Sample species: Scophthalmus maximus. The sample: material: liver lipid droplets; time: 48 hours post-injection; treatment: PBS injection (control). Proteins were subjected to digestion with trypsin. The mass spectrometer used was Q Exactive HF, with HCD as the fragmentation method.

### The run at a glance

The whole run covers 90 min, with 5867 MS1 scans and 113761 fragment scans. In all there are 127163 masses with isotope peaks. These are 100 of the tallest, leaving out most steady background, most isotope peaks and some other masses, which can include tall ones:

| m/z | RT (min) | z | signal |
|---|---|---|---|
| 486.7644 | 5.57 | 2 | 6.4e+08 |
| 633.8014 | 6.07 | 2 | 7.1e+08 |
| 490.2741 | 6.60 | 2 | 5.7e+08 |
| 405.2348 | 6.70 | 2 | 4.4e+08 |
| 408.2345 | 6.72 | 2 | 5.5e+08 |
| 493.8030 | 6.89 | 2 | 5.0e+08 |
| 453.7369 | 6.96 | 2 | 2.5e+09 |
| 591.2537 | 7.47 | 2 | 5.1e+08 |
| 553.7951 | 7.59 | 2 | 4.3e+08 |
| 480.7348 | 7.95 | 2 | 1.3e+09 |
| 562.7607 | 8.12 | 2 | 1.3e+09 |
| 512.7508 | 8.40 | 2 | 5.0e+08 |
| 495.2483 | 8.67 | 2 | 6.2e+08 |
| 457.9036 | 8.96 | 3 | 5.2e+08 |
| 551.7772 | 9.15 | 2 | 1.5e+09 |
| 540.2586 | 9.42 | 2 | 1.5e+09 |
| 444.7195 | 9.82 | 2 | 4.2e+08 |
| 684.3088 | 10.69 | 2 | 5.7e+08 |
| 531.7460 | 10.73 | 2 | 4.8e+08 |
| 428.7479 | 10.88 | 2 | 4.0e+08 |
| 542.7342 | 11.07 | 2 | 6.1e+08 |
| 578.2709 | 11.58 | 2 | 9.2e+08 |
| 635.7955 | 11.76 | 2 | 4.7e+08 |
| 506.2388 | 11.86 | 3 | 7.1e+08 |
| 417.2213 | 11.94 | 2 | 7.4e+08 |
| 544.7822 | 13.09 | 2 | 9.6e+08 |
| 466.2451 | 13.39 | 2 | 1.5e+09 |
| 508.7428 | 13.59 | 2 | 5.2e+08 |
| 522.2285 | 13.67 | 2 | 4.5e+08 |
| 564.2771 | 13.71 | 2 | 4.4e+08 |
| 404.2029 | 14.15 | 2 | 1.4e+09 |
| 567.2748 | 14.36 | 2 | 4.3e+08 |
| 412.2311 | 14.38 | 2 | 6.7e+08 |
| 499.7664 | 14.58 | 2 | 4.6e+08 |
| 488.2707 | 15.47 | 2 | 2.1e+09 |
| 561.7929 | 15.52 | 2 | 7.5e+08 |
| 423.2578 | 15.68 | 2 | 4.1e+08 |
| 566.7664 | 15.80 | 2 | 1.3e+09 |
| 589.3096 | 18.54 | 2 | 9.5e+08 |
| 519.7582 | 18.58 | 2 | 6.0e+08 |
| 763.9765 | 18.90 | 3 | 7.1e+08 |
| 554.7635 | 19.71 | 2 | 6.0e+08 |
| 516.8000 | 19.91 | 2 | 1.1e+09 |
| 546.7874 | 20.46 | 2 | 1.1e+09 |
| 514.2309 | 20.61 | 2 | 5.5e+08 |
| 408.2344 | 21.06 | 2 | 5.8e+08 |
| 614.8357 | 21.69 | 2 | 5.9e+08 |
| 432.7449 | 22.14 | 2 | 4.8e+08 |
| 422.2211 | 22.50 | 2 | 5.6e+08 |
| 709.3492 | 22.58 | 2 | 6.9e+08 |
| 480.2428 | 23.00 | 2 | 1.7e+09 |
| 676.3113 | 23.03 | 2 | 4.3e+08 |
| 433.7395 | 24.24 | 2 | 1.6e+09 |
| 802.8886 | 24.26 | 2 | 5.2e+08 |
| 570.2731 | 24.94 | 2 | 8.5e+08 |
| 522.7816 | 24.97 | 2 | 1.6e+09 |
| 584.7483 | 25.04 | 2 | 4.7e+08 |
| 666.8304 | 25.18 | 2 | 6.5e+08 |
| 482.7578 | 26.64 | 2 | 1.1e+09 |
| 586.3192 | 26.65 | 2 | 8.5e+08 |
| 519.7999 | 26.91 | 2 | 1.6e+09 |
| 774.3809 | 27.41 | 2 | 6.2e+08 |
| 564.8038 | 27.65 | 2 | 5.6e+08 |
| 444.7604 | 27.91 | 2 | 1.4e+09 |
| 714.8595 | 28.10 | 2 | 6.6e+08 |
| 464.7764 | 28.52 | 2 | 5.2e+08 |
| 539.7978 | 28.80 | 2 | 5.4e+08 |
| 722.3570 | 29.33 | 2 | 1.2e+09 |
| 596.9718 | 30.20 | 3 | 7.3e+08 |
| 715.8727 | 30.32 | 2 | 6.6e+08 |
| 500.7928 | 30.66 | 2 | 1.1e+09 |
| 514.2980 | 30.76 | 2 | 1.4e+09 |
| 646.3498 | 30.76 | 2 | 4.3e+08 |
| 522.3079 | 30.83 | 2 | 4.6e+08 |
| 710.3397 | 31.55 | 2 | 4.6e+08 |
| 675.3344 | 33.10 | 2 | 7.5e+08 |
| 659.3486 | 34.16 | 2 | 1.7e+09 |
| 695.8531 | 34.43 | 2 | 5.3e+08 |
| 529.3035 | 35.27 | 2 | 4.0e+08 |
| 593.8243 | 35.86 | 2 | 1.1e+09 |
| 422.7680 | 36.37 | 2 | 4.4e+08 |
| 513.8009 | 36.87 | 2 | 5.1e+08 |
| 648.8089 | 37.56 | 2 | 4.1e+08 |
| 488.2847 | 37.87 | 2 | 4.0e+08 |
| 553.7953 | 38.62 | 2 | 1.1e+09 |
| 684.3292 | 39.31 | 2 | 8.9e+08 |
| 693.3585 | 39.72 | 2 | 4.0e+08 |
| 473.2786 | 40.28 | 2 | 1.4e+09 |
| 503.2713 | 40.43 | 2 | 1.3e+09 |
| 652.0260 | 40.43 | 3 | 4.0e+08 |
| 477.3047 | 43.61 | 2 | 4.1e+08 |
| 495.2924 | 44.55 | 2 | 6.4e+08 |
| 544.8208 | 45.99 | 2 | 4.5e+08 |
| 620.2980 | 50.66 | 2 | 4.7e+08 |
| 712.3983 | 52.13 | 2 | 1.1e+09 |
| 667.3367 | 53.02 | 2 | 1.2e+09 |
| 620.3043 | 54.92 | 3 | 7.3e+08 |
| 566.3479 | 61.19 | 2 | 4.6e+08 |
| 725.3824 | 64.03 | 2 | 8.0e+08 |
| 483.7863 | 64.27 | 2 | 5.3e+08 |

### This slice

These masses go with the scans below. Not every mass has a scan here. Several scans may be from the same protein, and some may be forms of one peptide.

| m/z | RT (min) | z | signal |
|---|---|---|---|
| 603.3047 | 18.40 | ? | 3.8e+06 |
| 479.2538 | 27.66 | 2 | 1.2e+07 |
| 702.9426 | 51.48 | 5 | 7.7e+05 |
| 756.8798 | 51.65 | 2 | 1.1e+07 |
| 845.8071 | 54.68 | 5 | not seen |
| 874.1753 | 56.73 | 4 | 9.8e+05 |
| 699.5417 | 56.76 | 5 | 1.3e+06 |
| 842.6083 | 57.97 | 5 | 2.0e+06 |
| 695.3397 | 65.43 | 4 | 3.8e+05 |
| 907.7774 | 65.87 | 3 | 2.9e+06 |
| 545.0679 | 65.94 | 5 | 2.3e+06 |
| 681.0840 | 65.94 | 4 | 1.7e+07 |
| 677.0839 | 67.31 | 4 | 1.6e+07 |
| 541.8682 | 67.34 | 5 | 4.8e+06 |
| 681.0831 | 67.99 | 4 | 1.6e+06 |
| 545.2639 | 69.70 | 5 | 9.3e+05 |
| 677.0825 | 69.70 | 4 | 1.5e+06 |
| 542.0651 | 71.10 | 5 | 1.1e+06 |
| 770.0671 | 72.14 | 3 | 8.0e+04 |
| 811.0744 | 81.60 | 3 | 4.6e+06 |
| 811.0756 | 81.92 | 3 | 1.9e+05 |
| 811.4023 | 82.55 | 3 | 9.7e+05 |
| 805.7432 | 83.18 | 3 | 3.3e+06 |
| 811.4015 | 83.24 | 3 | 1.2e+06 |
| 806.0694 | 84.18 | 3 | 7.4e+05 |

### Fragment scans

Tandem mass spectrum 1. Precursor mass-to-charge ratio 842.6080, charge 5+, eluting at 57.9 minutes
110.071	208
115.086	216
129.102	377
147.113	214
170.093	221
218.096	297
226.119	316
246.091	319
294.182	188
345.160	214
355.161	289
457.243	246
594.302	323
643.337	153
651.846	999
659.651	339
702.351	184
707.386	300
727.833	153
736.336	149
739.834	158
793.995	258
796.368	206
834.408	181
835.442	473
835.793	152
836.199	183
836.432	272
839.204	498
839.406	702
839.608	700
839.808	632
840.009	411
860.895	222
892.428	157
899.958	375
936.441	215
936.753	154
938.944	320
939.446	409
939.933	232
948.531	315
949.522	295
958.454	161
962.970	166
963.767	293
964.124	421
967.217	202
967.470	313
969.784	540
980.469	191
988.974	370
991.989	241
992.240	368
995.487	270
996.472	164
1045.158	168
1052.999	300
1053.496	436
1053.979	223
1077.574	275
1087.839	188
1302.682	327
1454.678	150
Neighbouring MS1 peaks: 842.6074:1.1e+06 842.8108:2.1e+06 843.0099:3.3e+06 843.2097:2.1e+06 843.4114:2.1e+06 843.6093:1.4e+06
Best candidate: NMVQDKDHIMEHLEGVIDKPETDMTPQELQLHYFK
Confidence: 0.99
Source protein: Multiple coagulation factor deficiency 2, ER cargo receptor complex subunit (MCFD2, A0A2U9CFD7)
Peak labels:
110.071,immonium H
129.102,y1-H2O
147.113,y1
218.096,a2
226.119,internal PQ
246.091,b2
294.182,y2
345.160,b3
355.161,internal PQE
457.243,y3
594.302,y4
643.337,y10-NH3++
651.846,y10++
659.651,y16+++
702.351,y17+++
707.386,y5
739.834,b12++
796.368,b13++
835.442,y6
839.204,parent-NH3^5
839.406,parent-NH3^5 13C
839.608,parent-NH3^5 13C2
839.808,parent-NH3^5 13C3
860.895,b14++
892.428,b23+++
938.944,b16++
939.446,b16++ 13C
948.531,y7
969.784,b25+++
980.469,y16-NH3++
988.974,y16++
995.487,b17++
1052.999,b18++
1053.496,b18++ 13C
1077.574,y8
1087.839,b28+++
1302.682,y10

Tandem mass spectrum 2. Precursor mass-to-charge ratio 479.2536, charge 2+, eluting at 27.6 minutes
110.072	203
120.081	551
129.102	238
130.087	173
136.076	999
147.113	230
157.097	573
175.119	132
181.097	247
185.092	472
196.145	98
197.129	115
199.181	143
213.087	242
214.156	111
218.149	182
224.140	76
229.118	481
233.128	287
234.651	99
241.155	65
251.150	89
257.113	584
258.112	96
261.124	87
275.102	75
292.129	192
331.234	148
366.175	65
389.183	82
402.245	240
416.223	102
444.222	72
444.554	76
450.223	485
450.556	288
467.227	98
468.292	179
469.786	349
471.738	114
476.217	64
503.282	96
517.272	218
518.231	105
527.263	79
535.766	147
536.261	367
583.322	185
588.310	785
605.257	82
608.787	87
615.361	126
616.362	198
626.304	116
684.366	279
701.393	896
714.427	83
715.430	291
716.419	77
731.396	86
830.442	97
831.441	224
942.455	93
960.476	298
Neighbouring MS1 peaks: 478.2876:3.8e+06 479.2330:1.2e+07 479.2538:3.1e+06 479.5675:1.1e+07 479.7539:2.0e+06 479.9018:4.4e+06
Best candidate: [Acetyl]-VDWSPIAK
Confidence: 0.40
Source protein: U11/U12 small nuclear ribonucleoprotein 35 kDa protein (F2P81_008843, A0A6A4T029), if the peptide is right
Peak labels:
129.102,y1-H2O
130.087,y1-NH3
147.113,y1
218.149,y2
229.118,a2
257.113,b2
331.234,y3
684.366,y6-NH3
701.393,y6
Likely interfering peptide: SPYQEFTDHLAK (3+), giving b2 185.092, y4 468.292, b4 476.217, y5 583.322, b5 605.257, y7 831.441, y8 960.476

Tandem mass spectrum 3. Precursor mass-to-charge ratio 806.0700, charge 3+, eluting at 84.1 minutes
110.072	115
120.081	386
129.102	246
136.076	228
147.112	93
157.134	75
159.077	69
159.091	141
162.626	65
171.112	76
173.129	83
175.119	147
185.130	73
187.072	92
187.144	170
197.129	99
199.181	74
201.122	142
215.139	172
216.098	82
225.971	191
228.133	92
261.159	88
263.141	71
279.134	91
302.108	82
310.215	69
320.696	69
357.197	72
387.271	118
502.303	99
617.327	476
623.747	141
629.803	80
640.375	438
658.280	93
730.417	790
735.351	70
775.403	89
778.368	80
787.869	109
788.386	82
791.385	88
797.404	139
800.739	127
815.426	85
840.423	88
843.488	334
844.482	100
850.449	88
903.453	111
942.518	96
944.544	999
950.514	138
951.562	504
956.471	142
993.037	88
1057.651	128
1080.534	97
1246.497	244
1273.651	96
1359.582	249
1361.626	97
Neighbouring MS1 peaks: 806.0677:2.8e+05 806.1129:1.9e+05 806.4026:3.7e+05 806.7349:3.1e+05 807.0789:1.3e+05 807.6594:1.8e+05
Best candidate: GEN[Deamidated]SQPMKEEDLITLIDDVLR
Confidence: 0.75
Not ruled out: GENSQ[Deamidated]PMKEEDLITLIDDVLR - 0.15
Source protein: Multiple coagulation factor deficiency 2, ER cargo receptor complex subunit (MCFD2, A0A2U9CFD7)
Peak labels (best match):
159.077,a2
175.119,y1
187.072,b2
357.197,y6-NH3++
387.271,y3
502.303,y4
617.327,y5
623.747,b11++
730.417,y6
843.488,y7
944.544,y8
950.514,y16++
1246.497,b11
1359.582,b12

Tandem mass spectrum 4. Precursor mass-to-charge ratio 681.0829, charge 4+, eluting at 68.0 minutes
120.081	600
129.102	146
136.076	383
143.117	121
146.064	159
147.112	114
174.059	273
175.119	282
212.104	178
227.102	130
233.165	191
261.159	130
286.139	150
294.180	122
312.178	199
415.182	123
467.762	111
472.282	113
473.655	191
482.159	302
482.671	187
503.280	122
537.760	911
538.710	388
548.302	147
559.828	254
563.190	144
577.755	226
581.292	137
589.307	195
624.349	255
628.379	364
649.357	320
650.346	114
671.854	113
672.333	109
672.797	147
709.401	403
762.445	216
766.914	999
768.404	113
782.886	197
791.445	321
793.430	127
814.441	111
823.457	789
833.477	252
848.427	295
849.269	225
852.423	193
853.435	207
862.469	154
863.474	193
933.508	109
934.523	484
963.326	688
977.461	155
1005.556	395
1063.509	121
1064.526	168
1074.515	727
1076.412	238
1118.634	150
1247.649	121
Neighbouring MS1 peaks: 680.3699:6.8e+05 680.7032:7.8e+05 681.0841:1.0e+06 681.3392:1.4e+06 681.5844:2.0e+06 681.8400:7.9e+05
Best candidate: M[Oxidation]HDYDGNNLLDGLELATAITHVHR
Confidence: 0.99
Source protein: Multiple coagulation factor deficiency 2, ER cargo receptor complex subunit (MCFD2, A0A2U9CFD7)
Peak labels:
136.076,immonium Y
175.119,y1
286.139,internal LDG
312.178,y2
415.182,internal DGLE
467.762,y8++
473.655,b8-NH3++
482.159,b8++
503.280,y9++
538.710,b9++
548.302,y4
559.828,y10++
563.190,b4
624.349,y11++
649.357,y5
709.401,y13++
762.445,y6
766.914,y14++
814.441,y15-H2O++
823.457,y15++
833.477,y7
849.269,b7
934.523,y8
963.326,b8
1005.556,y9
1076.412,b9
1118.634,y10

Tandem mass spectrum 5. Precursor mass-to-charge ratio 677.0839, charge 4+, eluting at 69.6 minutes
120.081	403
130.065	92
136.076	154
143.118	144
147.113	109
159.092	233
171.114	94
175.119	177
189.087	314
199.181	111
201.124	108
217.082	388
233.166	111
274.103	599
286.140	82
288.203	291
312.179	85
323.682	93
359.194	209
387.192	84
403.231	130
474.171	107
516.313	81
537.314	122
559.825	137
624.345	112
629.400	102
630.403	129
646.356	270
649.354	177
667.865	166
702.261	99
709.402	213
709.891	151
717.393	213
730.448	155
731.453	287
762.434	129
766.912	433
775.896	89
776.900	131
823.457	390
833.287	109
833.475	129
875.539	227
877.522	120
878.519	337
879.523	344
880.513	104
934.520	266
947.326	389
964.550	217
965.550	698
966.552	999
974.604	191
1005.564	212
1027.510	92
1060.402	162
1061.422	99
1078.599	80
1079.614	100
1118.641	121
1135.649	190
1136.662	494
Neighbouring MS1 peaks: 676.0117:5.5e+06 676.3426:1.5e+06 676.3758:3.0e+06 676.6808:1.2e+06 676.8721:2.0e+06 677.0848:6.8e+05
Compared with scan 4, this peptide measures about 16.00 Da lighter. Recurring here: scan 4's y8, y9, y10, y10++, y11++, y13++, y14++ and y15++. Moved by the same mass, divided by the ion's charge: scan 4's b7 to 833.287, b8 to 947.326, b8++ to 474.171, b9 to 1060.402.
Best candidate: MHDYDGNNLLDGLELATAITHVHR
Confidence: 0.99
Source protein: Multiple coagulation factor deficiency 2, ER cargo receptor complex subunit (MCFD2, A0A2U9CFD7)
Peak labels:
136.076,immonium Y
175.119,y1
274.103,b4++
286.140,internal LDG
312.179,y2
474.171,b8++
559.825,y10++
624.345,y11++
649.354,y5
709.402,y13++
762.434,y6
766.912,y14++
823.457,y15++
833.287,b7
833.475,y7
934.520,y8
947.326,b8
1005.564,y9
1060.402,b9
1118.641,y10
Likely interfering peptide: SEGLSFTLIDLR (2+), giving b2 217.082, y2 288.203, y3 403.231, y4 516.313, y5 629.400, y6 730.448, y8 964.550

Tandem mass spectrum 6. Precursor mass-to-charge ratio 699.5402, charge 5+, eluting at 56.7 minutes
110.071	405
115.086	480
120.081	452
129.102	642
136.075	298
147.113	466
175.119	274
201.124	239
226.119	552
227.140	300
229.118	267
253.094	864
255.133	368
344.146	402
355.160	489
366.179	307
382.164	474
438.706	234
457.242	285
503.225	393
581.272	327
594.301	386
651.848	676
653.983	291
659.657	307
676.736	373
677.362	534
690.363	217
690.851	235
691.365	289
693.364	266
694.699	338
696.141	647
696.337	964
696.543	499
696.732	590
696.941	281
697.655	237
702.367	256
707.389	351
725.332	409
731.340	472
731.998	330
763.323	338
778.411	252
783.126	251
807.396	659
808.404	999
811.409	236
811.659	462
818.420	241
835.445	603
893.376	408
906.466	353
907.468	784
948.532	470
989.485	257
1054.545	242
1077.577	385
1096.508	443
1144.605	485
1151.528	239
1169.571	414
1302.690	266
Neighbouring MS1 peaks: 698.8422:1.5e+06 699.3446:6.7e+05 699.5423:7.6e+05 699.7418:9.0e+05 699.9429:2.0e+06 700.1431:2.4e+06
Relative to scan 1, this peptide measures about 715.34 Da lighter. The peaks in common include scan 1's y4, y5, y6, y7, y8, y10, y10++ and y16+++. Moved by the same mass, divided by the ion's charge: that scan's b12++ to 382.164 (b6++ here), b13++ to 438.706 (b7++ here), b14++ to 503.225 (b8++ here), b16++ to 581.272 (b10++ here), b23+++ to 653.983 (b17+++ here).
Best candidate: DHIMEHLEGVIDKPETDMTPQELQLHYFK
Confidence: 0.99
Source protein: Multiple coagulation factor deficiency 2, ER cargo receptor complex subunit (MCFD2, A0A2U9CFD7)
Peak labels:
110.071,immonium H
120.081,immonium F
129.102,y1-H2O
136.075,immonium Y
147.113,y1
201.124,internal ID-CO
226.119,internal PQ
229.118,internal ID
253.094,b2
355.160,internal PQE
366.179,b3
382.164,b6++
438.706,b7++
457.242,y3
503.225,b8++
581.272,b10++
594.301,y4
651.848,y10++
653.983,b17+++
659.657,y16+++
690.363,y5-NH3
693.364,y11-H2O++
696.141,parent-NH3^5
696.337,parent-NH3^5 13C
696.543,parent-NH3^5 13C2
697.655,b18+++
702.367,y11++
707.389,y5
731.340,b19+++
763.323,b6
811.409,y20+++
818.420,y6-NH3
835.445,y6
948.532,y7
1077.577,y8
1096.508,b19++
1302.690,y10

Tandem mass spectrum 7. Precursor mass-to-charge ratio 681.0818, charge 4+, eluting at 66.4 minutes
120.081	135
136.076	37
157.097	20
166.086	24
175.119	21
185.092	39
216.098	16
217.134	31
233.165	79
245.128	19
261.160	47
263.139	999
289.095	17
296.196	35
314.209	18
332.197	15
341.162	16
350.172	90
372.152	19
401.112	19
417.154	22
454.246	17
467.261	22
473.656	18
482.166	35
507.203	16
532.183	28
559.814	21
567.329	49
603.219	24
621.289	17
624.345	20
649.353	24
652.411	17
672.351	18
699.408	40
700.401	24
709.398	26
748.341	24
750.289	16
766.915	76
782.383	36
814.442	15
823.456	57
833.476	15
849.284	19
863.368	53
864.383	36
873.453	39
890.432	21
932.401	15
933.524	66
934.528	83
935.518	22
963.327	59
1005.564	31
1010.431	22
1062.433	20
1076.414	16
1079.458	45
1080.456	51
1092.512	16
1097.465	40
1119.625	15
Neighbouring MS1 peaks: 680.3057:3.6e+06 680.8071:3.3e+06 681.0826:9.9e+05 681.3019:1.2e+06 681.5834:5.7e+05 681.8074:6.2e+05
The same precursor as scan 4, but 2 min earlier. Recurring here: scan 4's y5, y7, y8, y9, y11++, y13++, y14++ and y15++.
Best candidate: M[Oxidation]HDYDGNNLLDGLELATAITHVHR
Confidence: 0.90
Source protein: Multiple coagulation factor deficiency 2, ER cargo receptor complex subunit (MCFD2, A0A2U9CFD7)
Peak labels:
136.076,immonium Y
175.119,y1
473.656,b8-NH3++
482.166,b8++
624.345,y11++
649.353,y5
700.401,y13-H2O++
709.398,y13++
766.915,y14++
814.442,y15-H2O++
823.456,y15++
833.476,y7
849.284,b7
934.528,y8
963.327,b8
1005.564,y9
1076.414,b9

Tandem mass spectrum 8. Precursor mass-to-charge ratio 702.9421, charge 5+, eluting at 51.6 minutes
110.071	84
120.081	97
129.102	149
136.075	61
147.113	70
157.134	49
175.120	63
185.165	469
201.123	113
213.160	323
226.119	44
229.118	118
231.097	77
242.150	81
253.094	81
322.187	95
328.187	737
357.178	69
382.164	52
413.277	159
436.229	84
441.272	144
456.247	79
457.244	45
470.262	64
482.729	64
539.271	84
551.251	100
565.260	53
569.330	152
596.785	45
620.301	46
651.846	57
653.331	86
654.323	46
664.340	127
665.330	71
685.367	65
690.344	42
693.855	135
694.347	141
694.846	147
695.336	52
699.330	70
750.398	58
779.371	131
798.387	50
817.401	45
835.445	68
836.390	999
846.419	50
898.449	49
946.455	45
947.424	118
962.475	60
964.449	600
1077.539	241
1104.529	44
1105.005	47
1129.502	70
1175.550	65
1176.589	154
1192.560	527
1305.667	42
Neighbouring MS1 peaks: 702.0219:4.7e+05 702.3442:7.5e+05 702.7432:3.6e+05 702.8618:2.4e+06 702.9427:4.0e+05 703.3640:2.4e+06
Best candidate: DHIMEHLEGVIDKPETDM[Oxidation]TPQELQLHYFK picked at isotope +1
Confidence: 0.65
Source protein: Multiple coagulation factor deficiency 2, ER cargo receptor complex subunit (MCFD2, A0A2U9CFD7), if the peptide is right
Peak labels:
110.071,immonium H
120.081,immonium F
129.102,y1-H2O
136.075,immonium Y
147.113,y1
253.094,b2
382.164,b6++
457.244,y3
651.846,y10++
693.855,y11-NH3++
695.336,b12++
699.330,parent-NH3^5
835.445,y6

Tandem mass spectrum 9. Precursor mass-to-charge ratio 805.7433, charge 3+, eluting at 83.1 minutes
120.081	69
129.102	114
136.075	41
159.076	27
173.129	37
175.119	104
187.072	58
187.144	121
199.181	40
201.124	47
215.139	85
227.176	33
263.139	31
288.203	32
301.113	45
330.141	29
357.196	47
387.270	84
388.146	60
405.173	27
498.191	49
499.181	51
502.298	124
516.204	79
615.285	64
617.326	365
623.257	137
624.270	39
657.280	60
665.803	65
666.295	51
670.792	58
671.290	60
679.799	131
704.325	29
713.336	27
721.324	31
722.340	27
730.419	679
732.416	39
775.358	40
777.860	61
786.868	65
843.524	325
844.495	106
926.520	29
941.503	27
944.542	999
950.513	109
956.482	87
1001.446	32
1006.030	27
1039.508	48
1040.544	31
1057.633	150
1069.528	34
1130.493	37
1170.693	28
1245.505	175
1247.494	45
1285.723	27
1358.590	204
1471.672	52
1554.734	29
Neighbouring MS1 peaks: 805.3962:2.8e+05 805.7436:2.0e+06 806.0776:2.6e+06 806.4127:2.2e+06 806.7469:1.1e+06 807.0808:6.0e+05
Best candidate: GENSQPMKEEDLITLIDDVLR
Confidence: 0.99
Source protein: Multiple coagulation factor deficiency 2, ER cargo receptor complex subunit (MCFD2, A0A2U9CFD7)
Peak labels:
159.076,a2
175.119,y1
187.072,b2
187.144,internal IT-CO
199.181,internal LI-CO
215.139,internal IT
227.176,internal LI
288.203,y2
301.113,b3
330.141,internal NSQ
357.196,y6-NH3++
387.270,y3
388.146,b4
498.191,b5-H2O
499.181,b5-NH3
502.298,y4
516.204,b5
615.285,internal PMKEE
617.326,y5
623.257,b11++
670.792,b12-H2O++
671.290,b12-NH3++
679.799,b12++
730.419,y6
777.860,b14-H2O++
786.868,b14++
926.520,y8-H2O
941.503,y16-H2O++
944.542,y8
950.513,y16++
1001.446,b9
1006.030,y17-NH3++
1057.633,y9
1130.493,b10
1170.693,y10
1245.505,b11
1285.723,y11
1358.590,b12
1471.672,b13
1554.734,b14-H2O

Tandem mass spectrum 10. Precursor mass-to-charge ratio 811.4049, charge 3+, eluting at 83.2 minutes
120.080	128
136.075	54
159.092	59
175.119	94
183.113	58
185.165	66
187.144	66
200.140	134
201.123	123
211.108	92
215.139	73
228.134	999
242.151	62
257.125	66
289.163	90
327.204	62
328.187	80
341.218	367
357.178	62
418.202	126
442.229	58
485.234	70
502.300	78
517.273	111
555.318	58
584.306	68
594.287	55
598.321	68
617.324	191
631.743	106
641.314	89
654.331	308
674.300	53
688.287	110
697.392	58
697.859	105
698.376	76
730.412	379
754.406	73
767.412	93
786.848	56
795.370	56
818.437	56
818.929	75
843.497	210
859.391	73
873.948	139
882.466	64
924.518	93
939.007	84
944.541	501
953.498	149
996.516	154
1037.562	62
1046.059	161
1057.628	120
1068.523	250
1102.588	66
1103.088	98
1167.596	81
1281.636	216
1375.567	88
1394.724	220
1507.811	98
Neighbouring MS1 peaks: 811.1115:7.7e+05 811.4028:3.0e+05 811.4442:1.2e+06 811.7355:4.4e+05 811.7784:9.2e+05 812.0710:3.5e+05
Relative to scan 9, this peptide measures about 16.98 Da heavier. Shared peaks include that scan's y1, y4, y5, y6, y8 and y9. Shifted by that mass, divided by the ion's charge: that scan's b11++ to 631.743, b12 to 1375.567, b12++ to 688.287.
Best candidate: GEN[Deamidated]SQPM[Oxidation]KEEDLITLIDDVLR
Confidence: 0.70
Not ruled out: GENSQ[Deamidated]PM[Oxidation]KEEDLITLIDDVLR - 0.05
Same sequence; the site is what is uncertain.
Source protein: Multiple coagulation factor deficiency 2, ER cargo receptor complex subunit (MCFD2, A0A2U9CFD7), if the peptide is right
Peak labels (best match):
175.119,y1
328.187,internal DVL
502.300,y4
617.324,y5
631.743,b11++
688.287,b12++
730.412,y6
786.848,b14-NH3++
843.497,y7
944.541,y8
1057.628,y9
1375.567,b12

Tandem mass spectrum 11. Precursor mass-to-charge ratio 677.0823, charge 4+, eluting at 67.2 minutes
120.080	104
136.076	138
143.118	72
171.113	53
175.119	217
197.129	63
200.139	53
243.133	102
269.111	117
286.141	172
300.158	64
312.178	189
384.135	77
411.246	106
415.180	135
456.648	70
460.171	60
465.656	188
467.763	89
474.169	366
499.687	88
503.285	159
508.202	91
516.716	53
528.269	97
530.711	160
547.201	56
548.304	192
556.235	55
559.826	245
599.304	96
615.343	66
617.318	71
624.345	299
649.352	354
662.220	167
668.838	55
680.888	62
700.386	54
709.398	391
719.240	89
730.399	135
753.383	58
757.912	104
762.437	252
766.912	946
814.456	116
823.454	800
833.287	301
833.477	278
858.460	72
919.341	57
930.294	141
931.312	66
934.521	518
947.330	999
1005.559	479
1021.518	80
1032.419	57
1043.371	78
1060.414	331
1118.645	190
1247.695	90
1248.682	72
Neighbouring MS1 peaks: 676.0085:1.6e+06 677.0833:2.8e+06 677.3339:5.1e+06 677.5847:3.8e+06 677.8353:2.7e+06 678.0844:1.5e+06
The same precursor as scan 5, but 2 min earlier. The peaks in common include that scan's y8, y9, y10, y10++, y11++, y13++, y14++ and y15++.
Best candidate: MHDYDGNNLLDGLELATAITHVHR
Confidence: 0.99
Source protein: Multiple coagulation factor deficiency 2, ER cargo receptor complex subunit (MCFD2, A0A2U9CFD7)
Peak labels:
136.076,immonium Y
143.118,internal GL-CO
171.113,internal GL
175.119,y1
243.133,internal LE
286.141,internal LDG
300.158,internal GLE
312.178,y2
384.135,b3
411.246,y3
415.180,internal DGLE
465.656,b8-NH3++
467.763,y8++
474.169,b8++
503.285,y9++
530.711,b9++
547.201,b4
548.304,y4
559.826,y10++
615.343,y11-H2O++
624.345,y11++
649.352,y5
662.220,b5
680.888,y12++
700.386,y13-H2O++
709.398,y13++
719.240,b6
757.912,y14-H2O++
762.437,y6
766.912,y14++
814.456,y15-H2O++
823.454,y15++
833.287,b7
833.477,y7
919.341,a8
934.521,y8
947.330,b8
1005.559,y9
1032.419,a9
1060.414,b9
1118.645,y10
1247.695,y11
Likely interfering peptide: NSEEIPVLEYQLQQWR (3+), giving b4 460.171, y4 617.318, y5 730.399, y6 858.460, y7 1021.518

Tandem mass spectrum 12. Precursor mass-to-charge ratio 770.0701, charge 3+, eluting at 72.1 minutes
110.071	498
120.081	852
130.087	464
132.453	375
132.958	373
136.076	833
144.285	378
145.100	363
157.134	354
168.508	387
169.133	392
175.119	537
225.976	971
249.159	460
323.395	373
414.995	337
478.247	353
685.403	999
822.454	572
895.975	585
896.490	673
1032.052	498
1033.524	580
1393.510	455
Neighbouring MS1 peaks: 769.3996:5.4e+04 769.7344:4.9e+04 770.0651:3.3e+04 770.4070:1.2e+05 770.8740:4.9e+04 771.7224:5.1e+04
Best candidate: unknown

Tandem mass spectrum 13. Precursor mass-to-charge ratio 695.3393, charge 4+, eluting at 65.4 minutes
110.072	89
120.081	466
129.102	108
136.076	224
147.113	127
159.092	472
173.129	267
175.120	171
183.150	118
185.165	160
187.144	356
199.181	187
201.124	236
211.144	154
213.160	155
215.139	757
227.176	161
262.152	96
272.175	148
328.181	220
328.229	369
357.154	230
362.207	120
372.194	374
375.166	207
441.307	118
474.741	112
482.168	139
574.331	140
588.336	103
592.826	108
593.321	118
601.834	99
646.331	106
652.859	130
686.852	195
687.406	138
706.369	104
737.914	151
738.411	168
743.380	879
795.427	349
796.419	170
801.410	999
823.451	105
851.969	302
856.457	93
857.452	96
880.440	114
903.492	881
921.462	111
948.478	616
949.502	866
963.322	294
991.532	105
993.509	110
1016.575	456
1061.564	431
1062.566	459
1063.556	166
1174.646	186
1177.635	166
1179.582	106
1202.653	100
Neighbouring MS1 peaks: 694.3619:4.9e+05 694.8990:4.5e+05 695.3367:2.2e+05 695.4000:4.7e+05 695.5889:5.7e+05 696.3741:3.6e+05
Best candidate: M[Oxidation]HDYDGNNLLDGLELATAITH[Carbamidomethyl]VHR
Confidence: 0.20
Not ruled out: M[Oxidation]HDYDGNNLLDGLELATAITHVH[Carbamidomethyl]R - 0.20
Same sequence; the site is what is uncertain.
Source protein: Multiple coagulation factor deficiency 2, ER cargo receptor complex subunit (MCFD2, A0A2U9CFD7), if the peptide is right
Peak labels (best match):
110.072,immonium H
136.076,immonium Y
175.120,y1
482.168,b8++
588.336,y10++
652.859,y11++
706.369,y5
737.914,y13++
738.411,y13++ 13C
795.427,y14++
851.969,y15++
963.322,b8
991.532,y8
1062.566,y9

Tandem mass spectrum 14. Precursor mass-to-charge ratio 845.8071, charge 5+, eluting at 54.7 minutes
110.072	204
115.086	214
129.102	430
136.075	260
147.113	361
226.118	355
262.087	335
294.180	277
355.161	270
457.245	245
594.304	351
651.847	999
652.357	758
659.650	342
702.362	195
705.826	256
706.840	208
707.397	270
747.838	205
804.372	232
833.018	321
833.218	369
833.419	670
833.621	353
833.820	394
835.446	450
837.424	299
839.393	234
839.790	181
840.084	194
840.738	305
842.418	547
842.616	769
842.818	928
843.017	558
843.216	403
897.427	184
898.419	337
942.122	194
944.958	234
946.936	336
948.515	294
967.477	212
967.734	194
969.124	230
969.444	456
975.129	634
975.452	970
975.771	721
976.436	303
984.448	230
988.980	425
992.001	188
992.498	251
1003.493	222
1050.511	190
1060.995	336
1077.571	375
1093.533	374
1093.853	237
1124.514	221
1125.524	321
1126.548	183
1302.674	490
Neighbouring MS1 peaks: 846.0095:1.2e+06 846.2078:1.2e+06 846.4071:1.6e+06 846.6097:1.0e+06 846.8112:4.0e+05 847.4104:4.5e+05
Relative to scan 1, this peptide measures about 16.00 Da heavier. The peaks in common include scan 1's y5, y6, y7, y8, y10, y10++, y16++ and y16+++. Moved by the same mass, divided by the ion's charge: scan 1's b2 to 262.087, b12++ to 747.838, b13++ to 804.372, b16++ to 946.936, b17++ to 1003.493.
Best candidate: NM[Oxidation]VQDKDHIMEHLEGVIDKPETDMTPQELQLHYFK
Confidence: 0.90
Not ruled out: NMVQDKDHIM[Oxidation]EHLEGVIDKPETDMTPQELQLHYFK - 0.05
Same sequence; the site is what is uncertain.
Source protein: Multiple coagulation factor deficiency 2, ER cargo receptor complex subunit (MCFD2, A0A2U9CFD7)
Peak labels (best match):
110.072,immonium H
129.102,y1-H2O
136.075,immonium Y
147.113,y1
262.087,b2
294.180,y2
355.161,internal PQE
457.245,y3
594.304,y4
651.847,y10++
659.650,y16+++
702.362,y11++
707.397,y5
747.838,b12++
804.372,b13++
835.446,y6
946.936,b16++
948.515,y7
975.129,b25+++
988.980,y16++
1003.493,b17++
1060.995,b18++
1077.571,y8
1302.674,y10

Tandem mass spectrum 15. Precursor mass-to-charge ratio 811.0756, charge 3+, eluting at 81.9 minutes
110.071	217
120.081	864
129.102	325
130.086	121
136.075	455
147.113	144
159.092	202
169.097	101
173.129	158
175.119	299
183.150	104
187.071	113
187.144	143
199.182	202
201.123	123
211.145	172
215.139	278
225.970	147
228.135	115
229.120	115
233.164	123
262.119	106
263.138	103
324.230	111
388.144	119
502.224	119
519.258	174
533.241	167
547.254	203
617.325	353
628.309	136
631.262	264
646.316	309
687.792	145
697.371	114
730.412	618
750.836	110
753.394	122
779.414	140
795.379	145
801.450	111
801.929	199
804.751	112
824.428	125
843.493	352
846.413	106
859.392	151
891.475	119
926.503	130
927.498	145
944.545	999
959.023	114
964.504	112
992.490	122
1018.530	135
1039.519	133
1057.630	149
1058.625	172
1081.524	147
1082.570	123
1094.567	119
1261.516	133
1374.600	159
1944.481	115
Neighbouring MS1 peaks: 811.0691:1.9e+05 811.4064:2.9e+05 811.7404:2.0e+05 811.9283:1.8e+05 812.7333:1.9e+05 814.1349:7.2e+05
Compared with scan 9, the neutral mass is about 16.00 Da heavier. The peaks in common include that scan's b2, b4, y1, y5, y6, y8 and y9. Moved by the same mass, divided by the ion's charge: scan 9's b11 to 1261.516, b11++ to 631.262, b12 to 1374.600, b12++ to 687.792.
Best candidate: GENSQPM[Oxidation]KEEDLITLIDDVLR
Confidence: 0.90
Source protein: Multiple coagulation factor deficiency 2, ER cargo receptor complex subunit (MCFD2, A0A2U9CFD7)
Peak labels:
175.119,y1
187.071,b2
388.144,b4
617.325,y5
631.262,b11++
687.792,b12++
730.412,y6
843.493,y7
944.545,y8
1057.630,y9
1058.625,y9 13C
1261.516,b11
1374.600,b12

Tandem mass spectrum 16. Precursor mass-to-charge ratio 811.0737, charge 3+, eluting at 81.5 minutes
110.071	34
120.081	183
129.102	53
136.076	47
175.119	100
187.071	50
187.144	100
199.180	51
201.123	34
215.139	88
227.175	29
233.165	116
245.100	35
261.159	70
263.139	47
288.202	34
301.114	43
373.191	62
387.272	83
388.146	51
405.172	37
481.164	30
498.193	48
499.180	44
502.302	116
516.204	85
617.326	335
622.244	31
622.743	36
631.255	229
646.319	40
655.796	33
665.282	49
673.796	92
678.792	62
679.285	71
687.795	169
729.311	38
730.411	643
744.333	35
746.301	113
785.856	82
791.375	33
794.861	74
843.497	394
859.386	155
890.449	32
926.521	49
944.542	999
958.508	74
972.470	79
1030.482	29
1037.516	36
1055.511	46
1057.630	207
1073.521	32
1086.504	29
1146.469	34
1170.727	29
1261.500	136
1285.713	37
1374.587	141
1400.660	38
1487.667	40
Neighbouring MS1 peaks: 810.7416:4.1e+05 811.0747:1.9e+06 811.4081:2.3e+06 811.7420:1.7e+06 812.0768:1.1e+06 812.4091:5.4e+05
Same precursor as scan 15 and at about the same time. The peaks in common include that scan's b12, b12++, y1, y5, y6, y7, y8 and y9.
Best candidate: GENSQPM[Oxidation]KEEDLITLIDDVLR
Confidence: 0.99
Source protein: Multiple coagulation factor deficiency 2, ER cargo receptor complex subunit (MCFD2, A0A2U9CFD7)
Peak labels:
175.119,y1
187.071,b2
187.144,internal IT-CO
199.180,internal LI-CO
215.139,internal IT
227.175,internal LI
288.202,y2
301.114,b3
373.191,internal PM[Oxidation]K
387.272,y3
388.146,b4
498.193,b5-H2O
499.180,b5-NH3
502.302,y4
516.204,b5
617.326,y5
622.244,b11-H2O++
622.743,b11-NH3++
631.255,b11++
678.792,b12-H2O++
679.285,b12-NH3++
687.795,b12++
730.411,y6
744.333,b13++
746.301,internal PM[Oxidation]KEED
785.856,b14-H2O++
794.861,b14++
843.497,y7
926.521,y8-H2O
944.542,y8
958.508,y16++
1057.630,y9
1146.469,b10
1261.500,b11
1374.587,b12
1487.667,b13

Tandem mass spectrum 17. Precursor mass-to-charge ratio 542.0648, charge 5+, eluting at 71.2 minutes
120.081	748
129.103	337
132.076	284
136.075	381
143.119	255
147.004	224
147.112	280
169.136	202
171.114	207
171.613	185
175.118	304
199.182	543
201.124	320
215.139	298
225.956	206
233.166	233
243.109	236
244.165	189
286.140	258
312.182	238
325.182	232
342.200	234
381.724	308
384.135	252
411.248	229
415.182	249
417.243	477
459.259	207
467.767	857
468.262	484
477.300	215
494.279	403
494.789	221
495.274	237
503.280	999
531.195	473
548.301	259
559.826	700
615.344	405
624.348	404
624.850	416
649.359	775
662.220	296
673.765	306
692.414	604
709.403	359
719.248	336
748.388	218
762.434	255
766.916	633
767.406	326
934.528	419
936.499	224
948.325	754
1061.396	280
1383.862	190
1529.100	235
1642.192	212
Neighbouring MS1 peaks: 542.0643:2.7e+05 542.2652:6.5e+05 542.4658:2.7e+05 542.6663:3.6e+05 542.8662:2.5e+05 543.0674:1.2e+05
Compared with scan 5, the neutral mass is about 0.98 Da heavier. Shared peaks include scan 5's y2, y5, y6, y8, y10++, y11++, y13++ and y14++. Shifted by that mass: scan 5's b8 to 948.325, b9 to 1061.396.
Best candidate: MHDYDGNN[Deamidated]LLDGLELATAITHVHR
Confidence: 0.60
Not ruled out: MHDYDGN[Deamidated]NLLDGLELATAITHVHR - 0.35
Same sequence; the site is what is uncertain.
Source protein: Multiple coagulation factor deficiency 2, ER cargo receptor complex subunit (MCFD2, A0A2U9CFD7)
Peak labels (best match):
136.075,immonium Y
143.119,internal GL-CO
171.114,internal GL
175.118,y1
215.139,internal IT
286.140,internal LDG
312.182,y2
325.182,y5++
381.724,y6++
384.135,b3
411.248,y3
415.182,internal DGLE
417.243,y7++
459.259,y8-NH3++
467.767,y8++
494.279,y9-H2O++
503.280,y9++
531.195,b9++
548.301,y4
559.826,y10++
615.344,y11-H2O++
624.348,y11++
624.850,y11++ 13C
649.359,y5
662.220,b5
673.765,b12++
709.403,y13++
719.248,b6
762.434,y6
766.916,y14++
934.528,y8
948.325,b8
1061.396,b9

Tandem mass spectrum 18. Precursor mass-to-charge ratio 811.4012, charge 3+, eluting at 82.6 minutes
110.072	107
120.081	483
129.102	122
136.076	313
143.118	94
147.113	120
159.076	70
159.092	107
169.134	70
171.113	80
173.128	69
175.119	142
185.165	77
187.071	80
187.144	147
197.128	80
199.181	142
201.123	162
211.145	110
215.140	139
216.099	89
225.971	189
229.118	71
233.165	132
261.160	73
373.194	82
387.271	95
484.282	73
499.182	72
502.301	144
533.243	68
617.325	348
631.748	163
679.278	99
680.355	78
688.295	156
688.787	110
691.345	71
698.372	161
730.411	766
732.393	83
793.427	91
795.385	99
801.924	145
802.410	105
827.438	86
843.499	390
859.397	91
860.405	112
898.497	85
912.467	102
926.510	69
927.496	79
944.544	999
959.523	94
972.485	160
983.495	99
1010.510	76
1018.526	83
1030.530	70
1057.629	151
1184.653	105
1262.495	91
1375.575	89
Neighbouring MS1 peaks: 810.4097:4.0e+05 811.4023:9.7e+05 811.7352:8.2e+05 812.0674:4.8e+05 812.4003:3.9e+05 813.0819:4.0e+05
Against scan 15, this peptide measures about 0.98 Da heavier. The peaks in common include that scan's b2, y1, y5, y6, y7, y8 and y9. Shifted by that mass, divided by the ion's charge: scan 15's b11 to 1262.495, b11++ to 631.748, b12 to 1375.575, b12++ to 688.295.
Best candidate: GEN[Deamidated]SQPM[Oxidation]KEEDLITLIDDVLR
Confidence: 0.85
Not ruled out: GENSQ[Deamidated]PM[Oxidation]KEEDLITLIDDVLR - 0.05
Same sequence; the site is what is uncertain.
Source protein: Multiple coagulation factor deficiency 2, ER cargo receptor complex subunit (MCFD2, A0A2U9CFD7)
Peak labels (best match):
159.076,a2
175.119,y1
187.071,b2
187.144,internal IT-CO
197.128,internal IT-H2O
201.123,internal DL-CO
215.140,internal IT
216.099,internal SQ
229.118,internal DL
373.194,internal PM[Oxidation]K
387.271,y3
484.282,y4-H2O
499.182,b5-H2O
502.301,y4
617.325,y5
631.748,b11++
679.278,b12-H2O++
688.295,b12++
730.411,y6
843.499,y7
944.544,y8
1057.629,y9
1262.495,b11
1375.575,b12

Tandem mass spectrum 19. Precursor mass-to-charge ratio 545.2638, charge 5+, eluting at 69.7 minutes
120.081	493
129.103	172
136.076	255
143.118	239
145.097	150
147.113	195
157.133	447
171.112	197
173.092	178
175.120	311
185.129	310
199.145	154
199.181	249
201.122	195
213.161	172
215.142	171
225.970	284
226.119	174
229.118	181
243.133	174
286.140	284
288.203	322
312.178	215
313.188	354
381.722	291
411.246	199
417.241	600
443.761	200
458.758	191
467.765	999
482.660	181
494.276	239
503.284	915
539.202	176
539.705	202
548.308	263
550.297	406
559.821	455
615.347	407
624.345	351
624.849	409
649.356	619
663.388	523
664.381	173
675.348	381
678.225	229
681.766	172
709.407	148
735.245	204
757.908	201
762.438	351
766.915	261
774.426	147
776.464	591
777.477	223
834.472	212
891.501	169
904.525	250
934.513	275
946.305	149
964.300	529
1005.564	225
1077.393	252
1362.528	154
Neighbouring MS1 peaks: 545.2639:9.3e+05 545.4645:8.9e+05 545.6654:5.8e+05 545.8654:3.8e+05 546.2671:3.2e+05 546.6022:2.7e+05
Compared with scan 4, the neutral mass is about 0.98 Da heavier. The peaks in common include scan 4's y8, y8++, y9, y9++, y10++, y11++, y13++ and y14++. Shifted by that mass, divided by the ion's charge: scan 4's b8 to 964.300, b8++ to 482.660, b9 to 1077.393, b9++ to 539.202.
Best candidate: M[Oxidation]HDYDGNN[Deamidated]LLDGLELATAITHVHR
Confidence: 0.60
Not ruled out: M[Oxidation]HDYDGN[Deamidated]NLLDGLELATAITHVHR - 0.40
Same sequence; the site is what is uncertain.
Source protein: Multiple coagulation factor deficiency 2, ER cargo receptor complex subunit (MCFD2, A0A2U9CFD7)
Peak labels (best match):
136.076,immonium Y
143.118,internal GL-CO
145.097,internal AT-CO
157.133,internal LA-CO
171.112,internal GL
173.092,internal AT
175.120,y1
185.129,internal LA
201.122,internal N[Deamidated]L-CO
215.142,internal IT
229.118,internal N[Deamidated]L
243.133,internal LE
286.140,internal LDG
312.178,y2
381.722,y6++
411.246,y3
417.241,y7++
458.758,y8-H2O++
467.765,y8++
482.660,b8++
494.276,y9-H2O++
503.284,y9++
539.202,b9++
539.705,b9++ 13C
548.308,y4
559.821,y10++
615.347,y11-H2O++
624.345,y11++
624.849,y11++ 13C
649.356,y5
678.225,b5
681.766,b12++
709.407,y13++
735.245,b6
757.908,y14-H2O++
762.438,y6
766.915,y14++
934.513,y8
946.305,b8-H2O
964.300,b8
1005.564,y9
1077.393,b9
1362.528,b12

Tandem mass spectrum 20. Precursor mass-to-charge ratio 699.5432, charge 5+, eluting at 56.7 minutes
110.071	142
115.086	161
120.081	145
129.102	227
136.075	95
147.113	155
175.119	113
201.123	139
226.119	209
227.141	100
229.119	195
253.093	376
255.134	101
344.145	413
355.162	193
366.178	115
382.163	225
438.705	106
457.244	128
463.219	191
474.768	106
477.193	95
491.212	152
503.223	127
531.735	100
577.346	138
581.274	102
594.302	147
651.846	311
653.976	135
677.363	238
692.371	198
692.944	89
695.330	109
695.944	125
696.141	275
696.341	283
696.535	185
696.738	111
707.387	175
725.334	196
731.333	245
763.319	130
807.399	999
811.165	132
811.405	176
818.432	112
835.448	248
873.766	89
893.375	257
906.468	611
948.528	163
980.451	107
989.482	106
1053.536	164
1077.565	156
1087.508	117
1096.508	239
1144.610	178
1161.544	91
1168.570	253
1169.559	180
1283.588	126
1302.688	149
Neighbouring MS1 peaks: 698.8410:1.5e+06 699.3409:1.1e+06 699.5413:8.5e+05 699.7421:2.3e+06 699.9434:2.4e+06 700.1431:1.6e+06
Same precursor as scan 6 and at about the same time. Recurring here: scan 6's y4, y5, y6, y7, y8, y10, y10++ and y20+++.
Best candidate: DHIMEHLEGVIDKPETDMTPQELQLHYFK
Confidence: 0.99
Source protein: Multiple coagulation factor deficiency 2, ER cargo receptor complex subunit (MCFD2, A0A2U9CFD7)
Peak labels:
110.071,immonium H
120.081,immonium F
129.102,y1-H2O
136.075,immonium Y
147.113,y1
201.123,internal ID-CO
226.119,internal PQ
229.119,internal ID
253.093,b2
355.162,internal PQE
366.178,b3
382.163,b6++
438.705,b7++
457.244,y3
474.768,y7++
503.223,b8++
531.735,b9++
581.274,b10++
594.302,y4
651.846,y10++
653.976,b17+++
695.330,b12++
695.944,parent-H2O^5
696.141,parent-NH3^5
696.341,parent-NH3^5 13C
707.387,y5
731.333,b19+++
763.319,b6
811.405,y20+++
818.432,y6-NH3
835.448,y6
948.528,y7
980.451,b17++
1077.565,y8
1087.508,b19-H2O++
1096.508,b19++
1161.544,b10
1302.688,y10

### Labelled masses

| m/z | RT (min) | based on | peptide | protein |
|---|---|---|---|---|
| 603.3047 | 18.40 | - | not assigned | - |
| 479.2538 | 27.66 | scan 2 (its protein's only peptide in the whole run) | [Acetyl]-VDWSPIAK (only a guess) | U11/U12 small nuclear ribonucleoprotein 35 kDa protein (A0A6A4T029), if the peptide is right (rests on one peptide) |
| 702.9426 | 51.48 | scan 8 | DHIMEHLEGVIDKPETDM[Oxidation]TPQELQLHYFK picked at isotope +1 (uncertain) | MCFD2, if the peptide is right |
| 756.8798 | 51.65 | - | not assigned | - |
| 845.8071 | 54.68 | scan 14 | NM[Oxidation]VQDKDHIMEHLEGVIDKPETDMTPQELQLHYFK (site uncertain) | MCFD2 |
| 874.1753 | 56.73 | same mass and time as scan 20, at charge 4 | DHIMEHLEGVIDKPETDMTPQELQLHYFK | MCFD2 |
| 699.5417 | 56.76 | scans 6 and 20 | DHIMEHLEGVIDKPETDMTPQELQLHYFK | MCFD2 |
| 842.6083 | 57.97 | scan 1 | NMVQDKDHIMEHLEGVIDKPETDMTPQELQLHYFK | MCFD2 |
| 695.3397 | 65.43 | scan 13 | M[Oxidation]HDYDGNNLLDGLELATAITH[Carbamidomethyl]VHR (only a guess) | MCFD2, if the peptide is right |
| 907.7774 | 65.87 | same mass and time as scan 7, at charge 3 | M[Oxidation]HDYDGNNLLDGLELATAITHVHR | MCFD2 |
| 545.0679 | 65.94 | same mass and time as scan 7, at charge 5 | M[Oxidation]HDYDGNNLLDGLELATAITHVHR | MCFD2 |
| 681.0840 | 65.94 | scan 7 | M[Oxidation]HDYDGNNLLDGLELATAITHVHR | MCFD2 |
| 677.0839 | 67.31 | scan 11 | MHDYDGNNLLDGLELATAITHVHR | MCFD2 |
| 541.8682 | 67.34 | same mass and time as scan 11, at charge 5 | MHDYDGNNLLDGLELATAITHVHR | MCFD2 |
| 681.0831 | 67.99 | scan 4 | M[Oxidation]HDYDGNNLLDGLELATAITHVHR | MCFD2 |
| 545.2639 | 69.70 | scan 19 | M[Oxidation]HDYDGNN[Deamidated]LLDGLELATAITHVHR (site uncertain) | MCFD2 |
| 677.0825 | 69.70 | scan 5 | MHDYDGNNLLDGLELATAITHVHR | MCFD2 |
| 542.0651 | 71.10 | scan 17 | MHDYDGNN[Deamidated]LLDGLELATAITHVHR (site uncertain) | MCFD2 |
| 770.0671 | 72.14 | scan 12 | not assigned | - |
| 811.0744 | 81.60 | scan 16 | GENSQPM[Oxidation]KEEDLITLIDDVLR | MCFD2 |
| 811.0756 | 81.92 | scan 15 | GENSQPM[Oxidation]KEEDLITLIDDVLR | MCFD2 |
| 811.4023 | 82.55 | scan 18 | GEN[Deamidated]SQPM[Oxidation]KEEDLITLIDDVLR (site uncertain) | MCFD2 |
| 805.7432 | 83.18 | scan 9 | GENSQPMKEEDLITLIDDVLR | MCFD2 |
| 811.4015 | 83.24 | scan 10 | GEN[Deamidated]SQPM[Oxidation]KEEDLITLIDDVLR (uncertain) | MCFD2, if the peptide is right |
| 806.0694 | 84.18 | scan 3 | GEN[Deamidated]SQPMKEEDLITLIDDVLR (uncertain) | MCFD2 |

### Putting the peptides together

- Scans 1, 3, 4, 5, 6, 7, 9, 11, 14, 15, 16, 17, 18, 19 and 20: 4 peptides of Multiple coagulation factor deficiency 2, ER cargo receptor complex subunit (MCFD2, A0A2U9CFD7). These scans cover residues 54-112 and 116-136 of its 156 residues. Scans 8, 10 and 13 may belong here too.